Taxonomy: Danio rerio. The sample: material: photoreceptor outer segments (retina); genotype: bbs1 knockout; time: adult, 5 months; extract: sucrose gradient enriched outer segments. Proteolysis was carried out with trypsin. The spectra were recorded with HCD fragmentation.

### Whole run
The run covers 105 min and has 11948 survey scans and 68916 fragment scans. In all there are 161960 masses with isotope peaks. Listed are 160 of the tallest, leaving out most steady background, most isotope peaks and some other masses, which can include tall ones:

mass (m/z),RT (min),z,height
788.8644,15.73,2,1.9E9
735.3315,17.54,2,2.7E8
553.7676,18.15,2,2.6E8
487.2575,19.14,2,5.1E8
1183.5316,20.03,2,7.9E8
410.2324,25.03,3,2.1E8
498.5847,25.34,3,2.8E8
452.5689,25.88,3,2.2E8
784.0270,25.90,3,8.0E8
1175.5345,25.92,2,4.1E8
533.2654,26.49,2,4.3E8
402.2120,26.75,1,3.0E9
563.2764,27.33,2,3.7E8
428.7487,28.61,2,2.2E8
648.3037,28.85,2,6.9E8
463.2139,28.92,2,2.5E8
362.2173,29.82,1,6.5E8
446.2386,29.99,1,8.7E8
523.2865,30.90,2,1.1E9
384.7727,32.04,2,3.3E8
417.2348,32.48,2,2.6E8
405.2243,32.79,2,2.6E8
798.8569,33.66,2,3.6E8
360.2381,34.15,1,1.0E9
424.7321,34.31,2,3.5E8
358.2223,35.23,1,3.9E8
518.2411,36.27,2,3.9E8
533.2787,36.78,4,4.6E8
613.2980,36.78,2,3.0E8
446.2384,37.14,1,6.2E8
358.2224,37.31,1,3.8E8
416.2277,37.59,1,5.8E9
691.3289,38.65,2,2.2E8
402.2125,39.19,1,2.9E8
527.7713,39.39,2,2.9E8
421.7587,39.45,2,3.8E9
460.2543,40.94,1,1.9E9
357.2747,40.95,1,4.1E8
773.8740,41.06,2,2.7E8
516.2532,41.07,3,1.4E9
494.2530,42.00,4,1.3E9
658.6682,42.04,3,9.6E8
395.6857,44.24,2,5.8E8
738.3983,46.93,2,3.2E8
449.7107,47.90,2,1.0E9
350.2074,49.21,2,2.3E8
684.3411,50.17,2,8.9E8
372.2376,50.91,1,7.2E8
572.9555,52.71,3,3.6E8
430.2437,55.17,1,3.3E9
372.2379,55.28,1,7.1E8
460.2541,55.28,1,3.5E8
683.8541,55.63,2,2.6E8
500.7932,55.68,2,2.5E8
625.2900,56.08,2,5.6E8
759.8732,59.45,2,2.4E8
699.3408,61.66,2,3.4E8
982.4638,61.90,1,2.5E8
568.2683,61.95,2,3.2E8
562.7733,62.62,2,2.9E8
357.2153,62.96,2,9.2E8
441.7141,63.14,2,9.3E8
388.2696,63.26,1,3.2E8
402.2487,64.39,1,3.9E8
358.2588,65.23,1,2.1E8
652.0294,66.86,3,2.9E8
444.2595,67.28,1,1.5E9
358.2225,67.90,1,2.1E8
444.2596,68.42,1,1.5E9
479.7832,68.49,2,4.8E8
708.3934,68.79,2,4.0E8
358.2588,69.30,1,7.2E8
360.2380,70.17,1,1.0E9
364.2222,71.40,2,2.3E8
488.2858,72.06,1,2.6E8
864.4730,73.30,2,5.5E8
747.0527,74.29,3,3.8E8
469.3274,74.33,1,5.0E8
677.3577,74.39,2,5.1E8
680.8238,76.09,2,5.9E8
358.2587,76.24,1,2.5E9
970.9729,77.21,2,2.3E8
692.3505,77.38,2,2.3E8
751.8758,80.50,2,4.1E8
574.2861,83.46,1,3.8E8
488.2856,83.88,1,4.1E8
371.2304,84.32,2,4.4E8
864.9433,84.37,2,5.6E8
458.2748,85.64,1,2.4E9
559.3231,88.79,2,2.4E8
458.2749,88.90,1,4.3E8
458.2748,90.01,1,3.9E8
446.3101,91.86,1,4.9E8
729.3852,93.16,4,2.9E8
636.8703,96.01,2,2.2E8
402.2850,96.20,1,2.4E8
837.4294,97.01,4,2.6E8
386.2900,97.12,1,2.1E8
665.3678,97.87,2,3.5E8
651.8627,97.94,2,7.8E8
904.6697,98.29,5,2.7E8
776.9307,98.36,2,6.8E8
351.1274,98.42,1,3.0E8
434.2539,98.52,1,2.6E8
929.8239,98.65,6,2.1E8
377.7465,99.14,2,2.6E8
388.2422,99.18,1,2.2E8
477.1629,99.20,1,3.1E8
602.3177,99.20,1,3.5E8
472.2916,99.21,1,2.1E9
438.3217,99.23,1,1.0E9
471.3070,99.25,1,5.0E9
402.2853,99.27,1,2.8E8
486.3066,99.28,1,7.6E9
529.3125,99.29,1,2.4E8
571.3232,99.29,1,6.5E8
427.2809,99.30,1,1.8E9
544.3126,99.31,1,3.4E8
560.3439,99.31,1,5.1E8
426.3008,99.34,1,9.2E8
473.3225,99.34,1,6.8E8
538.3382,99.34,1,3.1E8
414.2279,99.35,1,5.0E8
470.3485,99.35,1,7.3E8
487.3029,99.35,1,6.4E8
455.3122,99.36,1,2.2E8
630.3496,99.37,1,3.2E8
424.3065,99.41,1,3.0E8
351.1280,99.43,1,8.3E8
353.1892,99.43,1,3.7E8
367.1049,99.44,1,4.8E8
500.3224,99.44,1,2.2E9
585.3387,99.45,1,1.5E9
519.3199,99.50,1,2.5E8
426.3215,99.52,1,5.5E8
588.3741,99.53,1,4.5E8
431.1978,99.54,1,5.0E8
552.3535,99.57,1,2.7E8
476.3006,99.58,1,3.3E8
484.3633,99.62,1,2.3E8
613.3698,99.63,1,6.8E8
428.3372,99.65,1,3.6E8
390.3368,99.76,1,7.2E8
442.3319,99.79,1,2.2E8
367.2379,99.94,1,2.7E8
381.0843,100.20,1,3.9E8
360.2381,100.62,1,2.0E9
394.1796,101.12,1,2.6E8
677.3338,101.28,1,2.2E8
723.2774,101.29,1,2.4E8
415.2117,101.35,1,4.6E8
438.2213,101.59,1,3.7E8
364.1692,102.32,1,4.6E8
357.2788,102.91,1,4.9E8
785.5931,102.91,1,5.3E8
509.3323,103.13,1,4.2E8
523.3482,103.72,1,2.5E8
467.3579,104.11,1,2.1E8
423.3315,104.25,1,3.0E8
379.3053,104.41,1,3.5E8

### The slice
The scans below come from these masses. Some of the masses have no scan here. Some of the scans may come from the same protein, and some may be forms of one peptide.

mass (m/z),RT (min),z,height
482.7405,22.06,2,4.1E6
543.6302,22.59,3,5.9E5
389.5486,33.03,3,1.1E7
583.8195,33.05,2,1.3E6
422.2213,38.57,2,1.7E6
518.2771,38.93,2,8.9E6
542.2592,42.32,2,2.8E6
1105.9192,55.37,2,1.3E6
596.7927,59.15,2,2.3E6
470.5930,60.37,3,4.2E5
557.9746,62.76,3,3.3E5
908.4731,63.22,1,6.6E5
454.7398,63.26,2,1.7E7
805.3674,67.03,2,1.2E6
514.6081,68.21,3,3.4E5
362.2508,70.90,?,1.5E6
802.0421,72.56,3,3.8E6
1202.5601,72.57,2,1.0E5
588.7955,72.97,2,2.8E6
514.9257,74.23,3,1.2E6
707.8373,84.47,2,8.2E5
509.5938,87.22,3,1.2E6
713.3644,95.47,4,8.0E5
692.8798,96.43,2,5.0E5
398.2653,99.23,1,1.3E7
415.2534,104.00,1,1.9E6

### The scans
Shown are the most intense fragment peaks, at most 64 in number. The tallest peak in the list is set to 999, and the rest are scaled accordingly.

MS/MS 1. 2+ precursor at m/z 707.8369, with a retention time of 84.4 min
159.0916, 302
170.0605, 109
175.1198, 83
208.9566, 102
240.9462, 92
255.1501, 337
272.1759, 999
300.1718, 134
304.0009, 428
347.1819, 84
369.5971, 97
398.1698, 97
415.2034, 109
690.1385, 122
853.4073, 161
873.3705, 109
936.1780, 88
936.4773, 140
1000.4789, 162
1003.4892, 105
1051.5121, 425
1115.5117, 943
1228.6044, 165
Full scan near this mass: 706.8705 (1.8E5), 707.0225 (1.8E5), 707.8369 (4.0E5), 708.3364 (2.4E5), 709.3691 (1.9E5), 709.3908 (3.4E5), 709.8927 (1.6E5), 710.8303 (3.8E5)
Explained peaks: {"272.1759": "a2", "1115.5117": "y9", "1051.5121": "y9-CH4SO", "159.0916": "immonium W", "1228.6044": "y10", "1000.4789": "y8", "853.4073": "y7", "936.4773": "y8-CH4SO", "300.1718": "b2", "415.2034": "b3", "175.1198": "y1"}
Proposed sequence: WIDFM[Oxidation]SLETTR (prob. 99%)
Protein: Rod cGMP-specific 3',5'-cyclic phosphodiesterase subunit beta isoform X1 (pde6b, A0AC58IAR7)

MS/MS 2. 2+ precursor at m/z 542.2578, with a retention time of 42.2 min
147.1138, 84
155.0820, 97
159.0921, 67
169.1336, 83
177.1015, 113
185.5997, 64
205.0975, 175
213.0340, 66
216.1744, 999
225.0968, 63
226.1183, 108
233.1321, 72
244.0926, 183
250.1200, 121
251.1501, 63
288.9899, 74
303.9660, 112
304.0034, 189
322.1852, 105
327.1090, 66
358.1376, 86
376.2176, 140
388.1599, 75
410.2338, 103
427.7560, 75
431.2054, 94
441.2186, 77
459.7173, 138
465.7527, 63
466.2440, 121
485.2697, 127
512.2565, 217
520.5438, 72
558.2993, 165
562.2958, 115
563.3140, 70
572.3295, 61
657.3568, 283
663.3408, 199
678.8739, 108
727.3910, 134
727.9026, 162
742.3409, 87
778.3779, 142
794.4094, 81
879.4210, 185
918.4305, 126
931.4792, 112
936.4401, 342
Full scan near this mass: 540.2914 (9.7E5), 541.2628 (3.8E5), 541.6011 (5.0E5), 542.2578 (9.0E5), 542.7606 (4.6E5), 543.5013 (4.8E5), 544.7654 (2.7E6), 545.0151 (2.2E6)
Explained peaks: {"936.4401": "y9", "663.3408": "y6", "879.4210": "y8", "205.0975": "b2", "778.3779": "y7", "376.2176": "y4", "459.7173": "y9-H2O^2", "918.4305": "y9-H2O", "562.2958": "y5", "177.1015": "a2", "431.2054": "y8-H2O^2", "147.1138": "y1", "159.0921": "immonium W"}
Proposed sequence: FGTDTWGATK (prob. 99%)
Protein: Calreticulin (calr3a, Q6PE26)

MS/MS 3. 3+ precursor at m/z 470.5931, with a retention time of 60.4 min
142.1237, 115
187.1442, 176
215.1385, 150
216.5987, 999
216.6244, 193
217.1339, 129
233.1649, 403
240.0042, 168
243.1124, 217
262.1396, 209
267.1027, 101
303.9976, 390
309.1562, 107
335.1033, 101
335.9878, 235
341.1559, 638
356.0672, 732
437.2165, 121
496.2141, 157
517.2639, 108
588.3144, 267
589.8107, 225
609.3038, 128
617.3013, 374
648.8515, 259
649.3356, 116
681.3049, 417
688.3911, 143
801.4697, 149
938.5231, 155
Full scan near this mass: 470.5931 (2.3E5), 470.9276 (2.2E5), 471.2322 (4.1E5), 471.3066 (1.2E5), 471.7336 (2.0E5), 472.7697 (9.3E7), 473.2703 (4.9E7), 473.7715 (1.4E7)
Explained peaks: {"648.8515": "y11^2", "589.8107": "y10-NH3^2", "262.1396": "y2", "187.1442": "a2", "496.2141": "internal-TQEH", "938.5231": "y8", "215.1385": "b2", "801.4697": "y7", "688.3911": "y6", "609.3038": "b5"}
Proposed sequence: LTQEHLEALLDK (prob. 99%)
Protein: non-specific serine/threonine protein kinase (braf, Q1LYG2)

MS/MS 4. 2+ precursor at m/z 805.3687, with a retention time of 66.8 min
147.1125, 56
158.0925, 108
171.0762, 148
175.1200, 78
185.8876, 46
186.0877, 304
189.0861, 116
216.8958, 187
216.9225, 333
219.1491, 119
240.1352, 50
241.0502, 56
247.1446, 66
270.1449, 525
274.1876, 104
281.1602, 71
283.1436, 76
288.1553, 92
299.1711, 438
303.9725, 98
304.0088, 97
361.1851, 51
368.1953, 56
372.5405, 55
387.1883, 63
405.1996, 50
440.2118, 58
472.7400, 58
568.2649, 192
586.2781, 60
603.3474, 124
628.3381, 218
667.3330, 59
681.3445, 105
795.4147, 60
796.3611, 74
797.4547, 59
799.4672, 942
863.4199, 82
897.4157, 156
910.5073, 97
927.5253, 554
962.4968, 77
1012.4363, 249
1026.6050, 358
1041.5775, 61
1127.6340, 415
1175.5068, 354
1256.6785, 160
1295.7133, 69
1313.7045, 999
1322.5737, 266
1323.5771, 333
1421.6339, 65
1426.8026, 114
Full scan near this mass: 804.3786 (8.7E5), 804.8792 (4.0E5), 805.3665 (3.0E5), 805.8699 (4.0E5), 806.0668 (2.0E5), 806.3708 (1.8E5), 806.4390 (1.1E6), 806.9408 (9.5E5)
Explained peaks: {"270.1449": "b3-H2O", "1175.5068": "y9", "1323.5771": "y10 iso1", "1322.5737": "y10", "1012.4363": "y8", "568.2649": "y4", "897.4157": "y7", "171.0762": "b2-H2O", "189.0861": "b2", "681.3445": "y5", "288.1553": "b3", "796.3611": "y6", "1421.6339": "y11", "387.1883": "y3-H2O", "440.2118": "y7-H2O^2", "147.1125": "y1", "405.1996": "y3"}
Proposed sequence: STVFYDTDLYEEK (prob. 99%)
Protein: Synaptic vesicle glycoprotein 2B (sv2bb, X1WCQ3)

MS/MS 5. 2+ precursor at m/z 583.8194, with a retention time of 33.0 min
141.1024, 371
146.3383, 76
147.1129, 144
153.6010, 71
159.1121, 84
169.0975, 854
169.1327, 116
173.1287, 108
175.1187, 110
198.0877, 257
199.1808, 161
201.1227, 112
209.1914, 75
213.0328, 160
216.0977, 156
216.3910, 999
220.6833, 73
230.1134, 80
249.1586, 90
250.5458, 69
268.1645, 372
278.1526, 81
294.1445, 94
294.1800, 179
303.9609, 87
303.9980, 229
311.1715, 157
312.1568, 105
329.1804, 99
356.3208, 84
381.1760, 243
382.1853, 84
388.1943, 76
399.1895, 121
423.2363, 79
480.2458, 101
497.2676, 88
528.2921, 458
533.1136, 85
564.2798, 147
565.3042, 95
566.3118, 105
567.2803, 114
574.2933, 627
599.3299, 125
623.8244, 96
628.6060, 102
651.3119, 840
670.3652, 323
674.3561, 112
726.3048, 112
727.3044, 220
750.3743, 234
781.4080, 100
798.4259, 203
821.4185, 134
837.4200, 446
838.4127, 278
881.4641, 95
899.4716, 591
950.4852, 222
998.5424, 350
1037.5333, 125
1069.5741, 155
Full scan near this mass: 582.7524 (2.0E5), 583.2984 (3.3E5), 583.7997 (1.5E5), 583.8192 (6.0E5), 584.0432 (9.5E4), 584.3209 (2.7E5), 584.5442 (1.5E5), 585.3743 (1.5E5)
Explained peaks: {"169.0975": "b2", "899.4716": "y8", "528.2921": "y4", "268.1645": "b3", "141.1024": "a2", "998.5424": "y9", "670.3652": "y6", "798.4259": "y7", "294.1800": "y2", "311.1715": "internal-VTQ-H2O", "1069.5741": "y10", "147.1129": "y1", "599.3299": "y5", "480.2458": "b5-NH3", "781.4080": "y7-NH3", "329.1804": "internal-VTQ", "881.4641": "y8-H2O", "497.2676": "b5", "382.1853": "internal-PHF"}
Proposed sequence: PAVTQAAPHFK (prob. 99%)
Protein: Thioredoxin-dependent peroxide reductase, mitochondrial (prdx3, Q5BJB9)

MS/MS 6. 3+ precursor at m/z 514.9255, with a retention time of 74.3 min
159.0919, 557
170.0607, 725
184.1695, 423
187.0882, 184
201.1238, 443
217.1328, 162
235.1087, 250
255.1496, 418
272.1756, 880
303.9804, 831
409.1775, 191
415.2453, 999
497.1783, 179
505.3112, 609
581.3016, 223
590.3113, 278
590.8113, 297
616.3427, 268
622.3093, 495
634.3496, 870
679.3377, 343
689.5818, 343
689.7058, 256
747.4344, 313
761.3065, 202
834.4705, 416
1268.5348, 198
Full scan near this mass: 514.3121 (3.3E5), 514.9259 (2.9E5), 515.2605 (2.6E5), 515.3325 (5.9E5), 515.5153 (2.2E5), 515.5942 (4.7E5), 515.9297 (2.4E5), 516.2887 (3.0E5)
Explained peaks: {"272.1756": "a2", "634.3496": "y5", "505.3112": "y4", "159.0919": "immonium W", "622.3093": "y10^2", "834.4705": "y7", "747.4344": "y6", "616.3427": "y5-H2O"}
Proposed sequence: WIDFM[Oxidation]SLETTRK (prob. 90%)
Protein: Rod cGMP-specific 3',5'-cyclic phosphodiesterase subunit beta isoform X1 (pde6b, A0AC58IAR7)

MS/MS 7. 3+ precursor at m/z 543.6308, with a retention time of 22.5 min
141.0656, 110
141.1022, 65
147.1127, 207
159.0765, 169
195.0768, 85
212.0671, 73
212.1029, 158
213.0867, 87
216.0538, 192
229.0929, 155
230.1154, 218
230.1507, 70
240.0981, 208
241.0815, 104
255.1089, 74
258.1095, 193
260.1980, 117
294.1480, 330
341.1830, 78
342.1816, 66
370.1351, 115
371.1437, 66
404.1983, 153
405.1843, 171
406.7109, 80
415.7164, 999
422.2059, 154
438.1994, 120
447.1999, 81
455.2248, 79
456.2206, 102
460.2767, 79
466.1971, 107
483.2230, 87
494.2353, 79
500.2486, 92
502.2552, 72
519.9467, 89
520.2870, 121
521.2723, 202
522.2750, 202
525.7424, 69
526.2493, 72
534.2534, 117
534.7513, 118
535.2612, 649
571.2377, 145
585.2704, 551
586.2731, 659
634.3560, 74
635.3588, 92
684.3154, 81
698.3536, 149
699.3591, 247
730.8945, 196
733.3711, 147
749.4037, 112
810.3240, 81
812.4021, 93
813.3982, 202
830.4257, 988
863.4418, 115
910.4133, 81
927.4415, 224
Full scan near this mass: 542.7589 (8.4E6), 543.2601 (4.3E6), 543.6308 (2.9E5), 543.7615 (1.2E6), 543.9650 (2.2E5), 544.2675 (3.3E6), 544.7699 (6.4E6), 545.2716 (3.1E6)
Explained peaks: none made
Proposed sequence: unknown
Some peaks fit a peptide that may have been co-isolated: GTNNLYQM[Oxidation]K/2 at m/z 542.76, with y1 147.1127, b2 159.0765, y2 294.1480, y3 422.2059, b5 500.2486, y4 585.2704, y5 698.3536, y6 812.4021

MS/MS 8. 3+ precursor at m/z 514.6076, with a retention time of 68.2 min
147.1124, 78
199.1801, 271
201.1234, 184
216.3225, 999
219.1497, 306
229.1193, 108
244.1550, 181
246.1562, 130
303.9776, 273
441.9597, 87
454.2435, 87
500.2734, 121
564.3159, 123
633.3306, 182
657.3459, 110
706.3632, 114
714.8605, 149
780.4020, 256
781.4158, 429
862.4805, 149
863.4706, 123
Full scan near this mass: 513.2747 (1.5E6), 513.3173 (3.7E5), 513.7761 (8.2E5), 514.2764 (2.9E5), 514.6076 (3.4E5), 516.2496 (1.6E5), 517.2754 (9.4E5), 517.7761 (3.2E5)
Explained peaks: {"201.1234": "a2", "862.4805": "y8", "714.8605": "y13^2", "564.3159": "y4", "500.2734": "y9^2", "229.1193": "b2"}
Proposed sequence: LDNLSHGAAVELFR (prob. 90%)
Protein: Synaptojanin-2-binding protein isoform X1 (synj2bp, A0AC58H0E5)

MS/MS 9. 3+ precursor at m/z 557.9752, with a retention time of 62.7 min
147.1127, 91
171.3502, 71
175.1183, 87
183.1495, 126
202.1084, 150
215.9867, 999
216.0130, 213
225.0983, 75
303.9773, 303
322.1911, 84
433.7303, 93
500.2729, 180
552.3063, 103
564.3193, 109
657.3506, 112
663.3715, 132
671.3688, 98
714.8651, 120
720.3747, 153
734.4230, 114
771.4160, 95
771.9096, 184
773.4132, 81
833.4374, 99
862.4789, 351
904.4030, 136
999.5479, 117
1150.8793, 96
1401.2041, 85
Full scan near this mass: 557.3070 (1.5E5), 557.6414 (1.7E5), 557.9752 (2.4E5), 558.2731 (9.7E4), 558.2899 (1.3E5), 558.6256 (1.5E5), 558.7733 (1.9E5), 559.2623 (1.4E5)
Explained peaks: {"862.4789": "y8", "500.2729": "y9^2", "663.3715": "y5", "714.8651": "y13^2", "999.5479": "y9", "734.4230": "y6", "657.3506": "y12^2", "564.3193": "y4", "671.3688": "b6", "771.4160": "y14^2", "175.1183": "y1", "322.1911": "y2"}
Proposed sequence: KLDNLSHGAAVELFR as its M+2 isotope (prob. 99%)
Protein: Synaptojanin-2-binding protein isoform X1 (synj2bp, A0AC58H0E5)

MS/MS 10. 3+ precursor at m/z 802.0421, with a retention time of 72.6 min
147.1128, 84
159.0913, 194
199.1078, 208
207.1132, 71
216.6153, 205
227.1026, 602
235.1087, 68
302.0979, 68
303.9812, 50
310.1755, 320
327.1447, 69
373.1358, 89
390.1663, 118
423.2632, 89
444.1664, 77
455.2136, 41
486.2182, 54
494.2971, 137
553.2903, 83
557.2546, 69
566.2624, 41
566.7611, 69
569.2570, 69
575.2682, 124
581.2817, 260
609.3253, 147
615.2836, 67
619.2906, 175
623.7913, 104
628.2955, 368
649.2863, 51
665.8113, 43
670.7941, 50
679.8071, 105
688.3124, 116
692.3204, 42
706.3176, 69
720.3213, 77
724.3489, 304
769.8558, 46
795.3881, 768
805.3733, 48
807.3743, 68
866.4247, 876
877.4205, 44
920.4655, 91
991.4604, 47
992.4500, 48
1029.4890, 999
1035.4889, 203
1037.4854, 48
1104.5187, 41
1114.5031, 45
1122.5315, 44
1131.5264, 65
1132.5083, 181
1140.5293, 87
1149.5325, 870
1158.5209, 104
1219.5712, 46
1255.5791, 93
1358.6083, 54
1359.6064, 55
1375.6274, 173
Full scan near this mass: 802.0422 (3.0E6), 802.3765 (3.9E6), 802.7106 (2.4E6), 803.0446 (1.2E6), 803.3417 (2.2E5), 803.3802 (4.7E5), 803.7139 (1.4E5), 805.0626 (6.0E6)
Explained peaks: {"1029.4890": "y9", "866.4247": "y8", "1149.5325": "b10", "795.3881": "y7", "227.1026": "internal-PE", "628.2955": "y11^2", "310.1755": "y2", "724.3489": "y6", "581.2817": "b5", "199.1078": "internal-PE-CO", "1035.4889": "b9", "159.0913": "immonium W", "1132.5083": "b10-NH3", "619.2906": "y11-H2O^2", "1375.6274": "b12", "609.3253": "y5", "494.2971": "y4", "575.2682": "b10^2", "390.1663": "internal-PEY", "688.3124": "b12^2", "679.8071": "b12-NH3^2", "1158.5209": "y10", "623.7913": "b11^2", "1255.5791": "y11", "920.4655": "b8", "423.2632": "y3", "373.1358": "internal-AADD", "1140.5293": "y10-H2O", "147.1128": "y1", "553.2903": "a5", "207.1132": "internal-YA-CO", "327.1447": "b3-H2O", "566.7611": "b10-NH3^2", "569.2570": "internal-PEIDN", "235.1087": "internal-YA", "807.3743": "b7", "302.0979": "internal-ADD", "615.2836": "b11-NH3^2", "1131.5264": "b10-H2O", "1359.6064": "b12-NH3 iso1", "1358.6083": "b12-NH3", "805.3733": "b14^2", "769.8558": "b13^2", "1114.5031": "y19-H2O^2", "566.2624": "b10-H2O^2", "455.2136": "internal-PEID"}
Proposed sequence: GTWVHPEIDNPEYAADDAIYK (prob. 99%)
Protein: Calreticulin (calr3a, Q6PE26)

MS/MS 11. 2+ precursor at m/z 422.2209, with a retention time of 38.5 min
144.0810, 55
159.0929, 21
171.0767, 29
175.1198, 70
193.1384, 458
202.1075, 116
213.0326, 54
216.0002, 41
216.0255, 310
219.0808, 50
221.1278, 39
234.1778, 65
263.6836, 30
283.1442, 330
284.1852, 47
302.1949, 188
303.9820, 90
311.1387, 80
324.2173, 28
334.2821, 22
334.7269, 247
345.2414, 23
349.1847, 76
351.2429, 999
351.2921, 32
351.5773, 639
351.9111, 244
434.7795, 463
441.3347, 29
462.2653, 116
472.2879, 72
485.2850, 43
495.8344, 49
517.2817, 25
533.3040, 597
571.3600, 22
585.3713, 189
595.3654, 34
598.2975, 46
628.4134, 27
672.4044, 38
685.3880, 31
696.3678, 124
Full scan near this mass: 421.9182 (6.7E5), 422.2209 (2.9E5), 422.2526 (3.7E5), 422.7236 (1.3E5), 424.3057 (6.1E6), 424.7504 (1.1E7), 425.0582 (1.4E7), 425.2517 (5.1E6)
Explained peaks: {"533.3040": "y5", "283.1442": "a2", "696.3678": "y6", "462.2653": "y4", "311.1387": "b2", "349.1847": "y3", "175.1198": "y1"}
Proposed sequence: FYALSSR (prob. 90%)
Protein: Calreticulin (calr3a, Q6PE26)

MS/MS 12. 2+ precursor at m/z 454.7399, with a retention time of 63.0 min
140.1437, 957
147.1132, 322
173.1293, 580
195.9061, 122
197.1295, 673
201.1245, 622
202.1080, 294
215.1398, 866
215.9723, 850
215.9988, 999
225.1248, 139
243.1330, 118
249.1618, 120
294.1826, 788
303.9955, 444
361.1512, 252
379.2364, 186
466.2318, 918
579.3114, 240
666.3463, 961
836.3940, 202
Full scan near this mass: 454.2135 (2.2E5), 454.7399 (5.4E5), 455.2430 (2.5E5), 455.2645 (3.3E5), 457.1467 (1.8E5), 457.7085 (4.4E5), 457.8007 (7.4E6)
Explained peaks: {"666.3463": "y6", "466.2318": "y4", "215.1398": "a2", "294.1826": "y2", "201.1245": "internal-IS", "173.1293": "internal-IS-CO", "147.1132": "y1", "579.3114": "y5", "225.1248": "b2-H2O", "243.1330": "b2"}
Proposed sequence: EISLGDFK (prob. 99%)
Protein: Thioredoxin-dependent peroxide reductase, mitochondrial (prdx3, Q5BJB9)

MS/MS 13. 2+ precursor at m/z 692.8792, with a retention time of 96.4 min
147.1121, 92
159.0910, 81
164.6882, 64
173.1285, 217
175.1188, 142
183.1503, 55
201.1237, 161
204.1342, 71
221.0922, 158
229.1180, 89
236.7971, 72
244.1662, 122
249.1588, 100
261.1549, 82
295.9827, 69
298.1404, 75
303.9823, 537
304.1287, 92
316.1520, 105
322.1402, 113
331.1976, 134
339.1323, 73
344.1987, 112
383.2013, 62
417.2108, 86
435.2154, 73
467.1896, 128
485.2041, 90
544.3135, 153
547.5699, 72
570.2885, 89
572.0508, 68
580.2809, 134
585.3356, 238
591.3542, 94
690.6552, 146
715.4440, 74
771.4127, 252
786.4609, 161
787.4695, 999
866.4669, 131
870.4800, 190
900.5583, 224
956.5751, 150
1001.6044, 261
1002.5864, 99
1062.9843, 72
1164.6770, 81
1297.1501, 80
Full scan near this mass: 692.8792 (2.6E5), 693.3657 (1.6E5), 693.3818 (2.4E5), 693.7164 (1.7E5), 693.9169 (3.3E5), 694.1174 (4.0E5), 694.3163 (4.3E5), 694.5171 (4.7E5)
Explained peaks: {"787.4695": "y7", "1001.6044": "y9", "900.5583": "y8", "221.0922": "b2", "544.3135": "internal-PVFLS", "331.1976": "y3", "580.2809": "b5-H2O", "467.1896": "b4-H2O", "244.1662": "y2", "322.1402": "internal-GYT", "344.1987": "internal-PVF", "591.3542": "y5", "147.1121": "y1", "304.1287": "internal-GYT-H2O", "485.2041": "b4", "1164.6770": "y10"}
Proposed sequence: YGYTLPVFLSPK (prob. 99%)
Protein: Mitochondrial coenzyme A diphosphatase NUDT8 (nudt8, A0A8M1NB50)

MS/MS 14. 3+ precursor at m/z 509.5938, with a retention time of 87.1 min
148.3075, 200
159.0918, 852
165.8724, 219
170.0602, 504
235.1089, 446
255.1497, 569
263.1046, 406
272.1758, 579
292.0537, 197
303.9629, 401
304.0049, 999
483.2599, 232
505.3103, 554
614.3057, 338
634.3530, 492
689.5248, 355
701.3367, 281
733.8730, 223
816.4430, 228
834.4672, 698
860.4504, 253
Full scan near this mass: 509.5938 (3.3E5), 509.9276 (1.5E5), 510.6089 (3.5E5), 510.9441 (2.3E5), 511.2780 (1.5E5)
Against scan 6, the neutral mass is about 16.00 Da lighter. Shared peaks include that scan's y4, y5 and y7. Moved by the same mass, divided by the ion's charge: scan 6's y10^2 to 614.3057.
Explained peaks: {"159.0918": "immonium W", "834.4672": "y7", "272.1758": "a2", "505.3103": "y4", "634.3530": "y5", "235.1089": "internal-DF-CO", "263.1046": "internal-DF", "614.3057": "y10^2", "483.2599": "y8^2"}
Proposed sequence: WIDFMSLETTRK (prob. 90%)
Protein: Rod cGMP-specific 3',5'-cyclic phosphodiesterase subunit beta isoform X1 (pde6b, A0AC58IAR7)

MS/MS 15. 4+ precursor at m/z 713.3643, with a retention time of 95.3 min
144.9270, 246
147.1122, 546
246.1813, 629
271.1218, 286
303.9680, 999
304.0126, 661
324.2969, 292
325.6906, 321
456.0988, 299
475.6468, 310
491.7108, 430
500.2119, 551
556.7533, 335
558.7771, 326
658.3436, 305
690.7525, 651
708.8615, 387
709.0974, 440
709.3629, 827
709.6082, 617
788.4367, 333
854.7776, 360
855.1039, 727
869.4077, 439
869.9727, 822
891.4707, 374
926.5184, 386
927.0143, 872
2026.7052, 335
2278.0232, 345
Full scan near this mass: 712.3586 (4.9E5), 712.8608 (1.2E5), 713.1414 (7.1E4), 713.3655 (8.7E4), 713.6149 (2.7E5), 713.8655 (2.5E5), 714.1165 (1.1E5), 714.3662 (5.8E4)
Explained peaks: {"869.9727": "y14^2", "246.1813": "y2", "500.2119": "b8^2", "147.1122": "y1", "709.0974": "parent-NH3^4", "708.8615": "parent-H2O^4", "926.5184": "y15^2", "854.7776": "y21^3", "556.7533": "b9^2", "788.4367": "y13^2", "271.1218": "b2-H2O"}
Proposed sequence: C[Carbamidomethyl]KDDELTHLYTLILRPDQTYEVK (prob. 90%)
Protein: Calreticulin (calr3a, Q6PE26)

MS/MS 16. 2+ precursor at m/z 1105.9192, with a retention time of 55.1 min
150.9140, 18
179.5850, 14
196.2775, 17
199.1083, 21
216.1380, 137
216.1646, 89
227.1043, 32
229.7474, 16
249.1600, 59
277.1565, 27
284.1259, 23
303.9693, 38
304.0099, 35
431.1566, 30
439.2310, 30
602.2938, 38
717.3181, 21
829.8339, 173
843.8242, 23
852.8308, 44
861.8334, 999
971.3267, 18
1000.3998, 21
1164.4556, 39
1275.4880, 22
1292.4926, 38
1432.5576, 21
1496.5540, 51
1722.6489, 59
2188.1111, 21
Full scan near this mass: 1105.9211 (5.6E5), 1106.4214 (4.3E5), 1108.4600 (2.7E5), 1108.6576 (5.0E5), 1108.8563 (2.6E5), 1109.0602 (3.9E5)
Explained peaks: none made
Proposed sequence: no reliable match

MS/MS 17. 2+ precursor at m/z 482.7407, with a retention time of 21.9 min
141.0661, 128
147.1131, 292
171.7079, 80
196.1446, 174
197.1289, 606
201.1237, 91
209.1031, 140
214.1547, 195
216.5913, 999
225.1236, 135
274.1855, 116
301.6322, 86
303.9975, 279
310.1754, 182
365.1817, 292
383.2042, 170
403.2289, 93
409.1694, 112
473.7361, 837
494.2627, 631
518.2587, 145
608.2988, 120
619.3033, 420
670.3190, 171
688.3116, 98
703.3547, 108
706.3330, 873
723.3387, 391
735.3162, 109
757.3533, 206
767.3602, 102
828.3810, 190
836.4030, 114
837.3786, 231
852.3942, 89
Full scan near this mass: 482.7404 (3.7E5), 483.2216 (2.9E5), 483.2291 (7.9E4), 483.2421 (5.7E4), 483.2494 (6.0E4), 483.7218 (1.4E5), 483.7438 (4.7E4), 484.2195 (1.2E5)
Explained peaks: {"473.7361": "parent-H2O^2", "494.2627": "y4", "723.3387": "y6", "147.1131": "y1", "214.1547": "a2", "310.1754": "y2", "225.1236": "b2-NH3", "608.2988": "y5", "836.4030": "y7"}
Proposed sequence: QIDNPSYK (prob. 99%)
Protein: Calreticulin (calr3a, Q6PE26)
Further peaks fit a co-eluting peptide: GAMSTDEVR/2 at m/z 483.22, with y2 274.1855, y3 403.2289, y4 518.2587, y5 619.3033, y6 706.3330, y7 837.3786

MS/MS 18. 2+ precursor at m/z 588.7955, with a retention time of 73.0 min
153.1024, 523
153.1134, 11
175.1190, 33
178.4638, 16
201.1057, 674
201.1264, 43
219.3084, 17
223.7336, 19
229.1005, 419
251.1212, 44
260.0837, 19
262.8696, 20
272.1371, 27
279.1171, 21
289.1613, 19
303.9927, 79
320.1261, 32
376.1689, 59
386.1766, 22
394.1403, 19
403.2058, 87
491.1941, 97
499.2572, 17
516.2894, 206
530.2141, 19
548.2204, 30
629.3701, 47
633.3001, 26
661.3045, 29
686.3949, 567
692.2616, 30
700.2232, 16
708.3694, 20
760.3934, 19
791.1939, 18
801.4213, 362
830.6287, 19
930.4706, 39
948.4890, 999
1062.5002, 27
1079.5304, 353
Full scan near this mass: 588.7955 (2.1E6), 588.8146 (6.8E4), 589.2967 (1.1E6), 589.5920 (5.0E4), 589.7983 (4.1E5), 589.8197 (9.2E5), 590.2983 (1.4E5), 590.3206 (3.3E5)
Explained peaks: {"948.4890": "y8", "201.1057": "a2", "686.3949": "y6", "229.1005": "b2", "801.4213": "y7", "1079.5304": "y9", "516.2894": "y4", "491.1941": "b4", "403.2058": "y3", "376.1689": "b3", "629.3701": "y5", "251.1212": "internal-MF-CO", "930.4706": "y8-H2O", "175.1190": "y1", "320.1261": "internal-FDG", "548.2204": "b5", "661.3045": "b6", "272.1371": "y2-NH3", "1062.5002": "y9-NH3", "386.1766": "y3-NH3", "279.1171": "internal-MF", "394.1403": "internal-MFD", "289.1613": "y2", "499.2572": "y4-NH3"}
Proposed sequence: PMFDGILNNR (prob. 99%)
Protein: Rod cGMP-specific 3',5'-cyclic phosphodiesterase subunit beta isoform X1 (pde6b, A0AC58IAR7)

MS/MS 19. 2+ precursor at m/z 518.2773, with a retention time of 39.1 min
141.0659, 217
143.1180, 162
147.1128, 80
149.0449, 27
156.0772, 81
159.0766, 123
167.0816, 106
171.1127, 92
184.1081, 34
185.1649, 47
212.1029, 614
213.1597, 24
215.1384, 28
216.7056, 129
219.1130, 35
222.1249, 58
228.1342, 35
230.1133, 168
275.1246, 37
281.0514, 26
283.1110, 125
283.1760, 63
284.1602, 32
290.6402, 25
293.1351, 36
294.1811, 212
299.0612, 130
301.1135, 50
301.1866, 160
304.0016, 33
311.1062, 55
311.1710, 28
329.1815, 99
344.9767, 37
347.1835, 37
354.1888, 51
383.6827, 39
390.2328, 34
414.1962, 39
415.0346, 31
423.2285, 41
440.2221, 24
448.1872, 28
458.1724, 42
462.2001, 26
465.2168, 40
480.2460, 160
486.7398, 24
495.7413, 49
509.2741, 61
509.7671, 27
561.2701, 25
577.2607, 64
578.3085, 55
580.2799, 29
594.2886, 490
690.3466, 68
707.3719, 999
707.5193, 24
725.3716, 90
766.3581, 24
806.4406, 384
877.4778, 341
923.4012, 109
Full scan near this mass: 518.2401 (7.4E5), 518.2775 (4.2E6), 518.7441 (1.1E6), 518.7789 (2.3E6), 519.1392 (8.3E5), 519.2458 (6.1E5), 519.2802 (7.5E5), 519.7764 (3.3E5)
Explained peaks: {"707.3719": "y6", "212.1029": "b3-H2O", "594.2886": "y5", "806.4406": "y7", "877.4778": "y8", "141.0659": "b2-H2O", "294.1811": "y2", "230.1133": "b3", "143.1180": "internal-AV-CO", "301.1866": "a4", "480.2460": "y4", "159.0766": "b2", "329.1815": "b4", "171.1127": "internal-AV", "147.1128": "y1", "690.3466": "y6-NH3", "577.2607": "y5-NH3", "509.2741": "parent-H2O^2", "354.1888": "y6^2", "301.1135": "internal-NGE", "185.1649": "internal-VI-CO", "423.2285": "y3", "414.1962": "internal-INGE", "228.1342": "internal-IN", "311.1710": "b4-H2O", "509.7671": "parent-NH3^2", "213.1597": "internal-VI"}
Proposed sequence: GTAVINGEFK (prob. 99%)
Protein: Thioredoxin-dependent peroxide reductase, mitochondrial (prdx3, Q5BJB9)

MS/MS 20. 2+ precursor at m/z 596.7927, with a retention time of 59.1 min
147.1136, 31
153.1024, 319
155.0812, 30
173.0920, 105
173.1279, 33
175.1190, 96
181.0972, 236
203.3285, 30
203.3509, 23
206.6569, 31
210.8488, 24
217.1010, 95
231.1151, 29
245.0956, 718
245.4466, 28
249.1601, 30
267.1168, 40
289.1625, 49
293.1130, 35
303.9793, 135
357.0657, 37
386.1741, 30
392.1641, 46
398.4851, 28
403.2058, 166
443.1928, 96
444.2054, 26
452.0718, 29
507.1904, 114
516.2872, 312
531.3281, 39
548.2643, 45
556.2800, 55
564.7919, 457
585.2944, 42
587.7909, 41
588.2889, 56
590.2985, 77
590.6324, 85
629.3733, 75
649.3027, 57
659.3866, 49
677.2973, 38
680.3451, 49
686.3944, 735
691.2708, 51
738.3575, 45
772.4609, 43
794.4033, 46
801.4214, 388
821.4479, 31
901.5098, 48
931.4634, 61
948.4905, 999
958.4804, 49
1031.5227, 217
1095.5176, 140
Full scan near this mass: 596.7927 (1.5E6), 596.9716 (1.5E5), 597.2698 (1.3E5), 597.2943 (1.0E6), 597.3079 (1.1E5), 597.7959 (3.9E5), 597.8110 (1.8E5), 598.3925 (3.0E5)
Against scan 18, this peptide measures about 15.99 Da heavier. Shared peaks include scan 18's y1, y2, y3, y4, y5, y6, y7 and y8. Shifted by that mass: that scan's b2 to 245.0956, b3 to 392.1641, b4 to 507.1904, b6 to 677.2973, y9 to 1095.5176.
Explained peaks: {"948.4905": "y8", "686.3944": "y6", "245.0956": "b2", "564.7919": "parent-CH4SO^2", "801.4214": "y7", "516.2872": "y4", "181.0972": "b2-CH4SO", "1031.5227": "y9-CH4SO", "403.2058": "y3", "1095.5176": "y9", "507.1904": "b4", "443.1928": "b4-CH4SO", "175.1190": "y1", "217.1010": "a2", "629.3733": "y5", "931.4634": "y8-NH3", "649.3027": "a6", "588.2889": "parent-H2O^2 iso1", "289.1625": "y2", "392.1641": "b3", "548.2643": "y9^2", "587.7909": "parent-H2O^2", "677.2973": "b6", "386.1741": "y3-NH3"}
Proposed sequence: PM[Oxidation]FDGILNNR (prob. 99%)
Protein: Rod cGMP-specific 3',5'-cyclic phosphodiesterase subunit beta isoform X1 (pde6b, A0AC58IAR7)

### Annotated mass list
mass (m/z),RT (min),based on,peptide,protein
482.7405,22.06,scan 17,QIDNPSYK,calr3a
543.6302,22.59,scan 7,unassigned,-
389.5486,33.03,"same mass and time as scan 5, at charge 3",PAVTQAAPHFK,prdx3
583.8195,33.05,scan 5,PAVTQAAPHFK,prdx3
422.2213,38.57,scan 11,FYALSSR,calr3a
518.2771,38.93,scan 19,GTAVINGEFK,prdx3
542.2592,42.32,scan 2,FGTDTWGATK,calr3a
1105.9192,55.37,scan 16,unassigned,-
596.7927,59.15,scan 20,PM[Oxidation]FDGILNNR,pde6b
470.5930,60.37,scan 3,LTQEHLEALLDK,braf
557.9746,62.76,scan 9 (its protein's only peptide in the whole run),KLDNLSHGAAVELFR as its M+2 isotope,synj2bp (rests on one peptide)
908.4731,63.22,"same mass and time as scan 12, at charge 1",EISLGDFK,prdx3
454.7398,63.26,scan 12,EISLGDFK,prdx3
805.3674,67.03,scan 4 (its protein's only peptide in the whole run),STVFYDTDLYEEK,sv2bb (rests on one peptide)
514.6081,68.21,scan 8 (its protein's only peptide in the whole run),LDNLSHGAAVELFR,synj2bp (rests on one peptide)
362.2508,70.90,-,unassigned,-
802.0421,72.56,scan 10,GTWVHPEIDNPEYAADDAIYK,calr3a
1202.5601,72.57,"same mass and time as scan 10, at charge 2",GTWVHPEIDNPEYAADDAIYK,calr3a
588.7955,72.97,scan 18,PMFDGILNNR,pde6b
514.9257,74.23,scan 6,WIDFM[Oxidation]SLETTRK,pde6b
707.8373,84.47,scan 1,WIDFM[Oxidation]SLETTR,pde6b
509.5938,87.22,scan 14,WIDFMSLETTRK,pde6b
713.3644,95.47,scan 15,C[Carbamidomethyl]KDDELTHLYTLILRPDQTYEVK,calr3a
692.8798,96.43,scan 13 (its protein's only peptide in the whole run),YGYTLPVFLSPK,nudt8 (rests on one peptide)
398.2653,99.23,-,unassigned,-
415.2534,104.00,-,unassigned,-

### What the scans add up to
- Scans 1, 6, 14, 18 and 20: 3 peptides of Rod cGMP-specific 3',5'-cyclic phosphodiesterase subunit beta isoform X1 (pde6b, A0AC58IAR7). These scans cover residues 696-707 and 796-805 of its 912 residues.
- Scans 2, 10, 11, 15 and 17: 5 peptides of Calreticulin (calr3a, Q6PE26). These scans cover residues 74-80, 163-185, 279-307 and 342-351 of its 418 residues.
- Scans 5, 12 and 19: 3 peptides of Thioredoxin-dependent peroxide reductase, mitochondrial (prdx3, Q5BJB9). These scans cover residues 58-86 of its 250 residues.
- Scans 8 and 9: 2 peptides of Synaptojanin-2-binding protein isoform X1 (synj2bp, A0AC58H0E5). These scans cover residues 95-109 of its 175 residues.